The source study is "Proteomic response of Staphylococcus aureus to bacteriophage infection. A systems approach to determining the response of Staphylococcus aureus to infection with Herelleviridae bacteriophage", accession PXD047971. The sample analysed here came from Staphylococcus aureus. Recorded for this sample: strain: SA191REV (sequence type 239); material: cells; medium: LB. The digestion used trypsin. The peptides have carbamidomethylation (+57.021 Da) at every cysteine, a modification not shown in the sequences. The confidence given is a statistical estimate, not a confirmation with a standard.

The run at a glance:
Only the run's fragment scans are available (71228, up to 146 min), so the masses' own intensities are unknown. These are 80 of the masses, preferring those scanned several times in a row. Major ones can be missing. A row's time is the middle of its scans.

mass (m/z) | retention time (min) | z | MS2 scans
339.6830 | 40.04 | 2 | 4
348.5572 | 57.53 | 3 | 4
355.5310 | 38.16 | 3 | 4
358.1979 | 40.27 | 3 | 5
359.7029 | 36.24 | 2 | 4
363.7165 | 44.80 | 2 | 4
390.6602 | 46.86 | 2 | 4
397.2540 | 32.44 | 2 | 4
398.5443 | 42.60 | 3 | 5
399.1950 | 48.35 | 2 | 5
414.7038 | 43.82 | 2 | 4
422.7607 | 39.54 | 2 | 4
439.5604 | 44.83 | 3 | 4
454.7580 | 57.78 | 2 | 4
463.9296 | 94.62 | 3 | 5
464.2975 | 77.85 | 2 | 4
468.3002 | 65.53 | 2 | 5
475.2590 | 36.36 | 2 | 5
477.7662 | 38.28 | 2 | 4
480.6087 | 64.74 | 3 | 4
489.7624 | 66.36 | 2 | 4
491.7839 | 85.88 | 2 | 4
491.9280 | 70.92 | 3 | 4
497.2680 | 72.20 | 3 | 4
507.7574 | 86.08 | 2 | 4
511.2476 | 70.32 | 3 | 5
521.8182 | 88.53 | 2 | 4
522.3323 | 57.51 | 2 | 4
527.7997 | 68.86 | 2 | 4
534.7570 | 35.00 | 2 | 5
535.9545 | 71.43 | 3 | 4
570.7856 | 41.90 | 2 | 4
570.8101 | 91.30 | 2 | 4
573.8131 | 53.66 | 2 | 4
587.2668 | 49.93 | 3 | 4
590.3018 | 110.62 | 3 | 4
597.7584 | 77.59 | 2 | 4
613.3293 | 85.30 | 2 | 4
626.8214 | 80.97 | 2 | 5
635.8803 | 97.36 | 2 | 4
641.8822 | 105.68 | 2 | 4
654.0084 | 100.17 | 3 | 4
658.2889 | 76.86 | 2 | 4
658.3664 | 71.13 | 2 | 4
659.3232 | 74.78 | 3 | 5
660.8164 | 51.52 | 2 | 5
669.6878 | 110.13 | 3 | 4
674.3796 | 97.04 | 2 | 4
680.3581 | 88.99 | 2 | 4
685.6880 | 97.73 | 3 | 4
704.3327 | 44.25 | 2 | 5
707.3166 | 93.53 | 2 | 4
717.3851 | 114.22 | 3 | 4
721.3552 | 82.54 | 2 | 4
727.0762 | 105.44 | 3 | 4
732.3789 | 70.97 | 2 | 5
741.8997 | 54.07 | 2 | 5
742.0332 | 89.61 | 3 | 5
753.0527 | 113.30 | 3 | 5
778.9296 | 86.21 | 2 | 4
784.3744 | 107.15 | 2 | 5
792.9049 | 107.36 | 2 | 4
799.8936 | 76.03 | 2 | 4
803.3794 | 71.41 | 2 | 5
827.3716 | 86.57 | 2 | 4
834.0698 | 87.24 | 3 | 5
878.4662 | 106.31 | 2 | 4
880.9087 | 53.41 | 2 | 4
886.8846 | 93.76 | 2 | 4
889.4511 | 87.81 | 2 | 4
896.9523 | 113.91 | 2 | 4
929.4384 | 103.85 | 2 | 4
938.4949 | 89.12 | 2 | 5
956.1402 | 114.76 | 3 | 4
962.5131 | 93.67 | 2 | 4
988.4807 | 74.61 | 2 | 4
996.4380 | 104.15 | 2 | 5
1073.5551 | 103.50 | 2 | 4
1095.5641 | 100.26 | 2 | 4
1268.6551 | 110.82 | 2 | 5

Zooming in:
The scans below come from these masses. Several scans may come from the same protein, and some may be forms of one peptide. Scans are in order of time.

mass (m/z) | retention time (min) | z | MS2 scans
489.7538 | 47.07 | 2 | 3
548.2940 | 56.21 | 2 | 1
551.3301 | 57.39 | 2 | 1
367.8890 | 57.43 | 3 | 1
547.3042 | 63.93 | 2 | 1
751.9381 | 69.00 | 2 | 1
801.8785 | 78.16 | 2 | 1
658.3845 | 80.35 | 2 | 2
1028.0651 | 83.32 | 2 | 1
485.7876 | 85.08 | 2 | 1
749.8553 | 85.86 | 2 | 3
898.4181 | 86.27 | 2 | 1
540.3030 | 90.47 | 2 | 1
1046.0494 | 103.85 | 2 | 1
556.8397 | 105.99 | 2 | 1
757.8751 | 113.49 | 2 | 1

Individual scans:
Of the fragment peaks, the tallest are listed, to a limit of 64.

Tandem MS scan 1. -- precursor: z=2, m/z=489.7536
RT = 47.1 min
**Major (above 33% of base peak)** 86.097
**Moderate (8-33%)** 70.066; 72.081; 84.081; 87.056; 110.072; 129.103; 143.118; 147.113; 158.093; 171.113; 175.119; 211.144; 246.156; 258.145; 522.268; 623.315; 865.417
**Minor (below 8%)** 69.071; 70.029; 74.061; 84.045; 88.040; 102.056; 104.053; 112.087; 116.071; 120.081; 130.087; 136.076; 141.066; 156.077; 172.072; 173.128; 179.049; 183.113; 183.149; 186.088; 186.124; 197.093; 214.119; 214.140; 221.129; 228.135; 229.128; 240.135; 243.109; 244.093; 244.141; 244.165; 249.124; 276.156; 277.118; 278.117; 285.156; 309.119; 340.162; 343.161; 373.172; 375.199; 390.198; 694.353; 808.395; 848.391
Hits:
- IGNATFEAR - 99%
Assigned peaks: 74.061: T immonium, 84.045: E-H2O immonium, 86.097: L/I immonium, 87.056: N immonium, 102.056: E immonium, 112.087: R-NH3 immonium, 120.081: F immonium, 143.118: a2, 158.093: y1-NH3, 171.113: b2, 172.072: int(GN), 175.119: y1, 186.088: int(NA), 221.129: int(TF-CO), 229.128: y2-NH3, 243.109: int(GNA), 246.156: y2, 249.124: int(TF), 277.118: int(FE), 285.156: b3, 375.199: y3, 522.268: y4, 623.315: y5, 694.353: y6, 808.395: y7, 848.391: y8-NH3, 865.417: y8

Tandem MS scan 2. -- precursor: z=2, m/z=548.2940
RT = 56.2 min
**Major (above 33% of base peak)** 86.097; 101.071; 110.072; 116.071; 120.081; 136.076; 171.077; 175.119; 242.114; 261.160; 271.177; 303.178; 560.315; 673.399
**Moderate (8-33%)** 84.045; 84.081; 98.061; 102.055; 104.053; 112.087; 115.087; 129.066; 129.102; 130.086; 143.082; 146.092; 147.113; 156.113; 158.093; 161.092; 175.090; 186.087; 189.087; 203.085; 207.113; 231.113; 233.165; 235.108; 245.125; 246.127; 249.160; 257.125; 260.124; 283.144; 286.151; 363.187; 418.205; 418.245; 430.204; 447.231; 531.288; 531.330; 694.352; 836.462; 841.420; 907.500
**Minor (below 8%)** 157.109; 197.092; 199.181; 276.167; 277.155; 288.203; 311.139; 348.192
Hits:
- STAYLINASR - 99%
Assigned peaks: 86.097: L/I immonium, 112.087: R-NH3 immonium, 136.076: Y immonium, 157.109: y1-H2O, 158.093: y1-NH3, 161.092: a2, 171.077: b2-H2O, 175.119: y1, 186.087: int(NA), 189.087: b2, 207.113: int(AY-CO), 235.108: int(AY), 242.114: b3-H2O, 245.125: y2-NH3, 249.160: int(YL-CO), 260.124: b3, 277.155: int(YL), 348.192: int(AYL), 430.204: y4-NH3, 447.231: y4, 560.315: y5, 673.399: y6, 836.462: y7, 907.500: y8

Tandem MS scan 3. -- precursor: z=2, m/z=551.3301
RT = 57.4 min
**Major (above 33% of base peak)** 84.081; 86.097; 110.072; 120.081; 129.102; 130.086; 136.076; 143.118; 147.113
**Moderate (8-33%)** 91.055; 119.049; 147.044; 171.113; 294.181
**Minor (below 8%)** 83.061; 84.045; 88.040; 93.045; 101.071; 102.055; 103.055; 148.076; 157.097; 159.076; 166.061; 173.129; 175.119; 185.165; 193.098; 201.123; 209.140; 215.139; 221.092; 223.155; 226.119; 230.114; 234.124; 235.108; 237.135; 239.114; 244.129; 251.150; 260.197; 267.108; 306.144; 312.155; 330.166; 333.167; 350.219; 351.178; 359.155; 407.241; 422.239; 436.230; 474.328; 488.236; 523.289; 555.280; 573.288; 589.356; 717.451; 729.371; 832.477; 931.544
Hits:
- GLVDKDTLIK - 99%
Assigned peaks: 84.081: K-NH3 immonium, 86.097: L/I immonium, 88.040: D immonium, 129.102: y1-H2O, 130.086: y1-NH3, 143.118: a2, 147.113: y1, 171.113: b2, 260.197: y2, 312.155: int(DTL-H2O), 330.166: int(DTL), 359.155: int(DKD), 474.328: y4, 589.356: y5, 717.451: y6, 729.371: b7, 832.477: y7, 931.544: y8

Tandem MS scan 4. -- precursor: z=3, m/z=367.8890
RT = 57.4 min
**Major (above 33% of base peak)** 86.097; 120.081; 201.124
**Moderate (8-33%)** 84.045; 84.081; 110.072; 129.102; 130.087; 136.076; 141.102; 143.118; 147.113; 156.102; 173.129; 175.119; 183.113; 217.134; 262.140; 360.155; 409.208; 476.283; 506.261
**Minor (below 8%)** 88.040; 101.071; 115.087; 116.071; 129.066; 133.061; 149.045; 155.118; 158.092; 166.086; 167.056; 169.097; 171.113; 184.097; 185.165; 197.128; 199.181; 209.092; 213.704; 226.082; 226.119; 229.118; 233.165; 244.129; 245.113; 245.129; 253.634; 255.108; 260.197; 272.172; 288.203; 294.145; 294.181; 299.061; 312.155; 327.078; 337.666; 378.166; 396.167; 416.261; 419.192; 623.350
The same neutral mass as scan 3, at another charge and at about the same time. Recurring here: that scan's b2, y1 and y2.
Hits:
- GLVDKDTLIK - 90%
Assigned peaks: 84.081: K-NH3 immonium, 86.097: L/I immonium, 88.040: D immonium, 129.102: y1-H2O, 130.087: y1-NH3, 143.118: a2, 147.113: y1, 171.113: b2, 260.197: y2

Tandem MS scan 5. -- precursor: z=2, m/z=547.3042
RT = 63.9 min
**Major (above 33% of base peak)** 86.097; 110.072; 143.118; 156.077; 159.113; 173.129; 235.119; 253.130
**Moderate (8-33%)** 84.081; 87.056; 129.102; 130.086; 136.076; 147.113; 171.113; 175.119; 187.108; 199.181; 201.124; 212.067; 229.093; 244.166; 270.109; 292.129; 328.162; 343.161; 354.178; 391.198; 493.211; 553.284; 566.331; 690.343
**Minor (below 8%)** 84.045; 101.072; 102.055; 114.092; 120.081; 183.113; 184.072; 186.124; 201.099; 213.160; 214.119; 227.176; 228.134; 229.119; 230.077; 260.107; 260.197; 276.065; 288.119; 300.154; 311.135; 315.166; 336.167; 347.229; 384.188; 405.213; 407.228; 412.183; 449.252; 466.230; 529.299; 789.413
Hits:
- SLNNVVLTPH - 99%
Assigned peaks: 86.097: L/I immonium, 87.056: N immonium, 110.072: H immonium, 156.077: y1, 173.129: a2, 183.113: b2-H2O, 186.124: int(NV-CO), 201.099: int(NN-CO), 201.124: b2, 213.160: int(VL), 214.119: int(NV), 228.134: int(LN), 229.093: int(NN), 235.119: y2-H2O, 253.130: y2, 315.166: b3, 328.162: int(NNV), 336.167: y3-H2O, 354.178: y3, 412.183: b4-NH3, 449.252: y4-H2O, 566.331: y5

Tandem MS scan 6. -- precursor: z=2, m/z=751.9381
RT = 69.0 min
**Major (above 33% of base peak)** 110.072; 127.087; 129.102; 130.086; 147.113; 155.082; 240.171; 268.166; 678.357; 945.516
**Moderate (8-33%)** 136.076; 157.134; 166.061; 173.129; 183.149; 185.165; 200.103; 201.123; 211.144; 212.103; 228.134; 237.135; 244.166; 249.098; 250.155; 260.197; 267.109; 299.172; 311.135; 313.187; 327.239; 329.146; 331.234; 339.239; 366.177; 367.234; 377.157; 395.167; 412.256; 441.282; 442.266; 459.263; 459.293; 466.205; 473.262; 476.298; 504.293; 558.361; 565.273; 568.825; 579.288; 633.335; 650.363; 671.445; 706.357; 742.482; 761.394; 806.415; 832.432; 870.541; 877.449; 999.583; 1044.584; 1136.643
Hits:
- GPIVHEQALVQALK - 99%
Assigned peaks: 110.072: H immonium, 127.087: a2, 129.102: y1-H2O, 130.086: y1-NH3, 147.113: y1, 155.082: b2, 183.149: int(PI-CO), 200.103: int(QA), 211.144: int(PI), 228.134: int(VQ), 237.135: int(VH), 240.171: a3, 249.098: int(HE-H2O), 250.155: b3-H2O, 260.197: y2, 267.109: int(HE), 268.166: b3, 299.172: int(VQA), 311.135: int(EQA-H2O), 313.187: int(QAL), 329.146: int(EQA), 331.234: y3, 339.239: a4, 366.177: int(VHE), 367.234: b4, 377.157: int(HEQ-H2O), 395.167: int(HEQ), 412.256: int(QALV), 441.282: y4-H2O, 442.266: y4-NH3, 459.293: y4, 466.205: int(HEQA), 473.262: b9 2+, 476.298: a5, 504.293: b5, 558.361: y5, 568.825: y10 2+, 633.335: b6, 671.445: y6, 742.482: y7, 761.394: b7, 832.432: b8, 870.541: y8, 945.516: b9, 999.583: y9, 1044.584: b10, 1136.643: y10

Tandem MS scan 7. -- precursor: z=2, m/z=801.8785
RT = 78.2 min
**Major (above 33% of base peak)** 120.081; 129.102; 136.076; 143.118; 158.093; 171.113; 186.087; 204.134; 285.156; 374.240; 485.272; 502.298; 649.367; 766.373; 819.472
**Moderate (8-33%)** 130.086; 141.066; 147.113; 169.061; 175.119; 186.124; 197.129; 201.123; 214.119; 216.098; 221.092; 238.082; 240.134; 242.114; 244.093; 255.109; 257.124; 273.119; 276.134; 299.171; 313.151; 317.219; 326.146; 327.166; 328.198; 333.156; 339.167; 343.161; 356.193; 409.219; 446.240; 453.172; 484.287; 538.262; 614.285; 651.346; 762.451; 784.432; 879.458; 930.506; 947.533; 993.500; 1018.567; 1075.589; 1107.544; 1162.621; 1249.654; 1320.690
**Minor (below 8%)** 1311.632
Hits:
- YGAGFNNIDIEYAR - 99%
Assigned peaks: 120.081: F immonium, 136.076: Y immonium, 158.093: y1-NH3, 175.119: y1, 186.087: int(GAG), 221.092: b2, 276.134: int(AGF), 333.156: int(GAGF), 343.161: int(NID), 409.219: y3, 538.262: y4, 651.346: y5, 766.373: y6, 879.458: y7, 993.500: y8, 1107.544: y9, 1311.632: y11

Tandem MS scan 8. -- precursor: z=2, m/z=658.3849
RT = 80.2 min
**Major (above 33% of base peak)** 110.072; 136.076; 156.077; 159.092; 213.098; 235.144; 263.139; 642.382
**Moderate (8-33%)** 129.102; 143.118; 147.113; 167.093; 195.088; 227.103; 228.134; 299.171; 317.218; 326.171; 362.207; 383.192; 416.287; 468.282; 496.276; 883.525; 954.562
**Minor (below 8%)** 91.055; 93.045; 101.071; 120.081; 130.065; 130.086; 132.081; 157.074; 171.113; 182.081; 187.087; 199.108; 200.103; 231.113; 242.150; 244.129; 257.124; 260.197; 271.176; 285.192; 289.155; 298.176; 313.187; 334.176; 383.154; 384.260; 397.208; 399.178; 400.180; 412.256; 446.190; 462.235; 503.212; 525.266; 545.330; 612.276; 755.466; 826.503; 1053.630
Hits:
- VYVAGAIPEVGLK - 99%
Assigned peaks: 129.102: y1-H2O, 130.086: y1-NH3, 136.076: Y immonium, 143.118: int(VA-CO), 147.113: y1, 171.113: int(VA), 199.108: int(PE-CO), 200.103: int(AGA), 227.103: int(PE), 228.134: int(VAG), 235.144: a2, 242.150: int(GAI), 260.197: y2, 263.139: b2, 299.171: int(VAGA), 313.187: int(AGAI), 317.218: y3, 326.171: int(PEV), 334.176: int(YVA), 362.207: b3, 383.192: int(PEVG), 416.287: y4, 496.276: int(PEVGL), 545.330: y5, 642.382: y6, 755.466: y7, 826.503: y8, 883.525: y9, 954.562: y10, 1053.630: y11

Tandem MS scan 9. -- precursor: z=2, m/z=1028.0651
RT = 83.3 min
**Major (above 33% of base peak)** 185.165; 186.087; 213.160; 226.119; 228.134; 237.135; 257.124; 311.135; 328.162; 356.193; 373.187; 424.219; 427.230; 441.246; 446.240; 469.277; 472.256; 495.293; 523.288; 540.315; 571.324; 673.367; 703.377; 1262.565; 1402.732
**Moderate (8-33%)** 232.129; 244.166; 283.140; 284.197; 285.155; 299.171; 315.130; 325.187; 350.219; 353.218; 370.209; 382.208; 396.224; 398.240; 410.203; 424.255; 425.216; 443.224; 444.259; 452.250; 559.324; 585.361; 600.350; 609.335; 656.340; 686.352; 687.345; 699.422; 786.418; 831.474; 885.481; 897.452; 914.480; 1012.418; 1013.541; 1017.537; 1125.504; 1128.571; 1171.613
Hits:
- IVANAAISAVQGEKPQFVVN - 99%
Assigned peaks: 185.165: a2, 213.160: b2, 232.129: y2, 257.124: int(ANA), 284.197: b3, 285.155: int(VAN), 299.171: int(AVQ), 315.130: int(QGE), 328.162: int(ANAA), 356.193: int(VANA), 370.209: int(NAAI), 373.187: int(PQF), 398.240: b4, 443.224: int(QGEK), 452.250: b5-NH3, 469.277: b5, 472.256: int(PQFV), 523.288: b6-NH3, 540.315: b6, 571.324: int(PQFVV), 686.352: y6-NH3, 703.377: y6, 831.474: y7, 1017.537: y9, 1128.571: y10-NH3, 1402.732: y13

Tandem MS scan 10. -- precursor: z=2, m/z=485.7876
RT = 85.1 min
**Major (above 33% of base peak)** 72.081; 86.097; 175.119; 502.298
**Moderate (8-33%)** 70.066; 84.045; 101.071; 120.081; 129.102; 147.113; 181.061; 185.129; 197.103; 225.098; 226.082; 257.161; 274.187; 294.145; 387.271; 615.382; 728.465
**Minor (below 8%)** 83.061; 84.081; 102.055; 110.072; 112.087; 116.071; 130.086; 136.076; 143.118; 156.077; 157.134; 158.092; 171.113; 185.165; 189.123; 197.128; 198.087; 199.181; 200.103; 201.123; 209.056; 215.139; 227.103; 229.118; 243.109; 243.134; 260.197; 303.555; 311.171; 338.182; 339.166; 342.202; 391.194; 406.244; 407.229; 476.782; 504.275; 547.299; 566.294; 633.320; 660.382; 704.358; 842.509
Hits:
- QNLLDLVR - 99%
Assigned peaks: 72.081: V immonium, 84.045: Q-NH3 immonium, 86.097: L/I immonium, 101.071: a1, 112.087: R-NH3 immonium, 158.092: y1-NH3, 175.119: y1, 201.123: int(LD-CO), 225.098: b2-H2O, 226.082: b2-NH3, 229.118: int(LD), 243.109: b2, 257.161: y2-NH3, 274.187: y2, 338.182: b3-H2O, 339.166: b3-NH3, 342.202: int(LLD), 387.271: y3, 476.782: p-H2O 2+, 502.298: y4, 566.294: b5-H2O, 615.382: y5, 728.465: y6, 842.509: y7
Likely co-fragmented peptide: QAGVGAAVVAELSER/3 at m/z 486.26, with 200.103: b2, 391.194: y3, 504.275: y4, 633.320: y5, 704.358: y6

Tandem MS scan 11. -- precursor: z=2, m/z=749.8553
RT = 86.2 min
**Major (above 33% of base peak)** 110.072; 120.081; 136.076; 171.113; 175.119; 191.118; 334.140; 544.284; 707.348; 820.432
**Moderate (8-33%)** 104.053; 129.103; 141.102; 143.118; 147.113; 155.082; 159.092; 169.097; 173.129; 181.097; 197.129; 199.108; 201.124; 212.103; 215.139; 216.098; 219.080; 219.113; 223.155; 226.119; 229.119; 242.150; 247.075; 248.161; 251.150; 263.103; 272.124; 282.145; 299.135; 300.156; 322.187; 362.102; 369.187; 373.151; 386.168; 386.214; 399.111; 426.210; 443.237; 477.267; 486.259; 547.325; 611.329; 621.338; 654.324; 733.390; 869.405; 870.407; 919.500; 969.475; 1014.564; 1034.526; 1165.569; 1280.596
Hits:
- AFDMDVLYTGPNR - 99%
Assigned peaks: 104.053: M immonium, 120.081: F immonium, 136.076: Y immonium, 155.082: int(GP), 175.119: y1, 191.118: a2, 212.103: int(PN), 219.080: int(DM-CO), 219.113: b2, 247.075: int(DM), 263.103: int(FD), 334.140: b3, 362.102: int(DMD), 369.187: y3-NH3, 386.214: y3, 426.210: y4-NH3, 443.237: y4, 544.284: y5, 707.348: y6, 820.432: y7, 919.500: y8, 1034.526: y9, 1165.569: y10, 1280.596: y11

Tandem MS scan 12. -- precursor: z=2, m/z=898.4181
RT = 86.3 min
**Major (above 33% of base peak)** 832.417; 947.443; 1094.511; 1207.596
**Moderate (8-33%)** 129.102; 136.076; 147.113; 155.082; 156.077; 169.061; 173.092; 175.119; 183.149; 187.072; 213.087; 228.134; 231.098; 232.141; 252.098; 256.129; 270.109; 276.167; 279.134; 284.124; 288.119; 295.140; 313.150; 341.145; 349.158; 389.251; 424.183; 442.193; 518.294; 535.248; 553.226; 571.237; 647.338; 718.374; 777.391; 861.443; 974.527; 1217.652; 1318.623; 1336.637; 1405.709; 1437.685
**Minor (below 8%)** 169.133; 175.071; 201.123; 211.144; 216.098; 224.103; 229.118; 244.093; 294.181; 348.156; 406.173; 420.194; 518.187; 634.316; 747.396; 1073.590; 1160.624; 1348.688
Hits:
- EGTATEIFDNAEELTR - 99%
Assigned peaks: 155.082: int(TA-H2O), 169.061: b2-H2O, 173.092: int(TA), 175.119: y1, 187.072: b2, 213.087: int(TE-H2O), 231.098: int(TE), 270.109: b3-H2O, 276.167: y2, 288.119: b3, 341.145: b4-H2O, 389.251: y3, 442.193: b5-H2O, 518.294: y4, 571.237: b6-H2O, 647.338: y5, 718.374: y6, 832.417: y7, 947.443: y8, 1094.511: y9, 1207.596: y10, 1318.623: y11-H2O, 1336.637: y11, 1437.685: y12

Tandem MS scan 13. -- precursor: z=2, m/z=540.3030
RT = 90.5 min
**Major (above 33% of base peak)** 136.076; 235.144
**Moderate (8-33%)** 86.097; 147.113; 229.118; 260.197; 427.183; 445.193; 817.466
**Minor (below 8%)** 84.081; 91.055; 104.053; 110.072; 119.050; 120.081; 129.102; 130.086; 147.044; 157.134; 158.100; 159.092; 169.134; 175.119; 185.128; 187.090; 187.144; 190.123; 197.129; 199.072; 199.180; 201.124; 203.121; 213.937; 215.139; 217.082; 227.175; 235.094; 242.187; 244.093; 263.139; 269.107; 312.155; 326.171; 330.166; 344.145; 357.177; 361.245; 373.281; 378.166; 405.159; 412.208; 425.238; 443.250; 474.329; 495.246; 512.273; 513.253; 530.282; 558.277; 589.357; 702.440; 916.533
Hits:
- YVDLDTLLK - 99%
Assigned peaks: 84.081: K-NH3 immonium, 86.097: L/I immonium, 129.102: y1-H2O, 130.086: y1-NH3, 136.076: Y immonium, 147.113: y1, 187.144: int(TL-CO), 197.129: int(TL-H2O), 199.072: int(DT-H2O), 199.180: int(LL-CO), 201.124: int(DL-CO), 215.139: int(TL), 217.082: int(DT), 227.175: int(LL), 229.118: int(DL), 235.144: a2, 242.187: y2-H2O, 260.197: y2, 263.139: b2, 312.155: int(LDT-H2O), 330.166: int(LDT), 344.145: int(DLD), 373.281: y3, 378.166: b3, 443.250: int(LDTL), 445.193: int(DLDT), 474.329: y4, 589.357: y5, 702.440: y6, 817.466: y7, 916.533: y8

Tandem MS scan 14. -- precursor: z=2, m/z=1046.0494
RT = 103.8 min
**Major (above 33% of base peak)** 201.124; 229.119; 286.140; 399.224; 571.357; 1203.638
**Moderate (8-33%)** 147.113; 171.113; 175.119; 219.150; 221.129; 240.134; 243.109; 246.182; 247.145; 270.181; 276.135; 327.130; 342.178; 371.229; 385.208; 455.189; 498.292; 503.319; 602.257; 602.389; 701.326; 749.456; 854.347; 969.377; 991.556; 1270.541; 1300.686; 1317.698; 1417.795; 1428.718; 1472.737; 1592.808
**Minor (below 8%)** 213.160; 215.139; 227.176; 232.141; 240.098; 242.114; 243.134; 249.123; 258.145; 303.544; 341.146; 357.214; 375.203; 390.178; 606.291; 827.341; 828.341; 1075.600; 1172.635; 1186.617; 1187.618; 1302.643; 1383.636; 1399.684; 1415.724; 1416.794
Hits:
- DIGIVFQNPDNQFVGSIVK with an M+1 precursor - 99%
Assigned peaks: 147.113: y1, 171.113: int(IG), 201.124: a2, 213.160: int(IV), 219.150: int(VF-CO), 229.119: b2, 243.109: int(QN), 246.182: y2, 247.145: int(VF), 258.145: a3, 270.181: int(GIV), 276.135: int(FQ), 286.140: b3, 327.130: int(NPD), 357.214: int(VGSI), 371.229: a4, 375.203: int(VFQ), 390.178: int(FQN), 399.224: b4, 455.189: int(QNPD), 498.292: b5, 503.319: y5, 602.257: int(PDNQF), 602.389: y6, 701.326: int(PDNQFV), 749.456: y7, 991.556: y9, 1186.617: y11-NH3, 1187.618: y11-NH3 iso1, 1203.638: y11, 1428.718: y13-NH3, 1592.808: y14

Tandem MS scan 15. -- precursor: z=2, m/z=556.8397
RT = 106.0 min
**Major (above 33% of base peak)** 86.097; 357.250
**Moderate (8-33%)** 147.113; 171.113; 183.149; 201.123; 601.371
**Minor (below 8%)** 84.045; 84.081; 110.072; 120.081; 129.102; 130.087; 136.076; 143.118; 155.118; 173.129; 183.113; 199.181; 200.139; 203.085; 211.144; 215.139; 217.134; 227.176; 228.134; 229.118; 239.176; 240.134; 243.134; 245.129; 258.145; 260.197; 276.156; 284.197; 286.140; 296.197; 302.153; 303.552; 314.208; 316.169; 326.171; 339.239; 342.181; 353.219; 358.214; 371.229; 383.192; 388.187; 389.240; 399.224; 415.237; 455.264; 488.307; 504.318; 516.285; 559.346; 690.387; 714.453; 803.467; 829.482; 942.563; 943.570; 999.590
Hits:
- IGLDLPFPIK - 99%
Assigned peaks: 84.081: K-NH3 immonium, 86.097: L/I immonium, 120.081: F immonium, 129.102: y1-H2O, 130.087: y1-NH3, 143.118: a2, 147.113: y1, 171.113: b2, 183.149: int(LP-CO), 201.123: int(LD-CO), 211.144: int(LP), 217.134: int(PF-CO), 229.118: int(LD), 245.129: int(PF), 260.197: y2, 284.197: b3, 286.140: int(GLD), 326.171: int(DLP), 339.239: y3-H2O, 342.181: int(PFP), 357.250: y3, 358.214: int(LPF), 371.229: a4, 399.224: b4, 455.264: int(LPFP), 504.318: y4, 601.371: y5, 714.453: y6, 829.482: y7, 942.563: y8, 999.590: y9

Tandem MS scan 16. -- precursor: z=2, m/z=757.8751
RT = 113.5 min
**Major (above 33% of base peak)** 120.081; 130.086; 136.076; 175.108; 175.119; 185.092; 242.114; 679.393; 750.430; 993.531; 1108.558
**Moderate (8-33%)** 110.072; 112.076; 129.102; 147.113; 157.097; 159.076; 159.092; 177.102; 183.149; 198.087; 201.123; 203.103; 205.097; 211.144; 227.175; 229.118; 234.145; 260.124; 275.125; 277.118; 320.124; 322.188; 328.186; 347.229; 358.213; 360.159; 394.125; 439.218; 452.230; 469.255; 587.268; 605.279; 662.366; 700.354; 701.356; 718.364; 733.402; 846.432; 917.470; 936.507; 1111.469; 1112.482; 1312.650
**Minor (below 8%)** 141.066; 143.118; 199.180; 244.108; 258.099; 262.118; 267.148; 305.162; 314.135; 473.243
Hits:
- TTGFDGWAPLFFR - 99%
Assigned peaks: 120.081: F immonium, 141.066: int(TG-H2O), 159.076: int(TG), 159.092: W immonium, 175.108: a2, 175.119: y1, 177.102: int(GF-CO), 183.149: int(PL-CO), 185.092: b2-H2O, 203.103: b2, 205.097: int(GF), 211.144: int(PL), 242.114: b3-H2O, 244.108: int(GW), 260.124: b3, 305.162: y2-NH3, 320.124: int(GFD), 322.188: y2, 358.213: int(PLF), 452.230: y3-NH3, 469.255: y3, 662.366: y5-NH3, 679.393: y5, 733.402: y6-NH3, 750.430: y6, 936.507: y7, 993.531: y8, 1108.558: y9, 1312.650: y11

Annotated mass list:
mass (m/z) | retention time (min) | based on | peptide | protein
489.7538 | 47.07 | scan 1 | IGNATFEAR | SAV2305
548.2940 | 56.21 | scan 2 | STAYLINASR | a variant or close relative of SAV2305
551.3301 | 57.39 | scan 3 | GLVDKDTLIK | SAV2305
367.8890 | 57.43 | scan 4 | GLVDKDTLIK | SAV2305
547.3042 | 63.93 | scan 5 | SLNNVVLTPH | SAV2305
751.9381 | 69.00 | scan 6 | GPIVHEQALVQALK | SAV2305
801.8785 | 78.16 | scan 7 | YGAGFNNIDIEYAR | SAV2305
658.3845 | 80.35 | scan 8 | VYVAGAIPEVGLK | SAV2305
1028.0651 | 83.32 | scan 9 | IVANAAISAVQGEKPQFVVN | SAV2305
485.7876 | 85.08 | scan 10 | QNLLDLVR | cbiO
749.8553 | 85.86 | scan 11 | AFDMDVLYTGPNR | SAV2305
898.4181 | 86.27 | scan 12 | EGTATEIFDNAEELTR | cbiO
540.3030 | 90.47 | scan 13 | YVDLDTLLK | SAV2305
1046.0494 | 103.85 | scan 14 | DIGIVFQNPDNQFVGSIVK with an M+1 precursor | cbiO
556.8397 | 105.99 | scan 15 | IGLDLPFPIK | cbiO
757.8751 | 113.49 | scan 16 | TTGFDGWAPLFFR | SAV2305

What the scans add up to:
- Scans 1, 2, 3, 4, 5, 6, 7, 8, 9, 11, 13 and 16: 11 peptides of Putative 2-hydroxyacid dehydrogenase SAV2305 (SAV2305, Q99RW8) or of its close relatives.
- Scans 10, 12, 14 and 15: 4 peptides of ATP-binding ABC transporter (cbiO, A0A0D6H6V0). These scans cover residues 84-102, 179-186 and 223-248 of its 269 residues.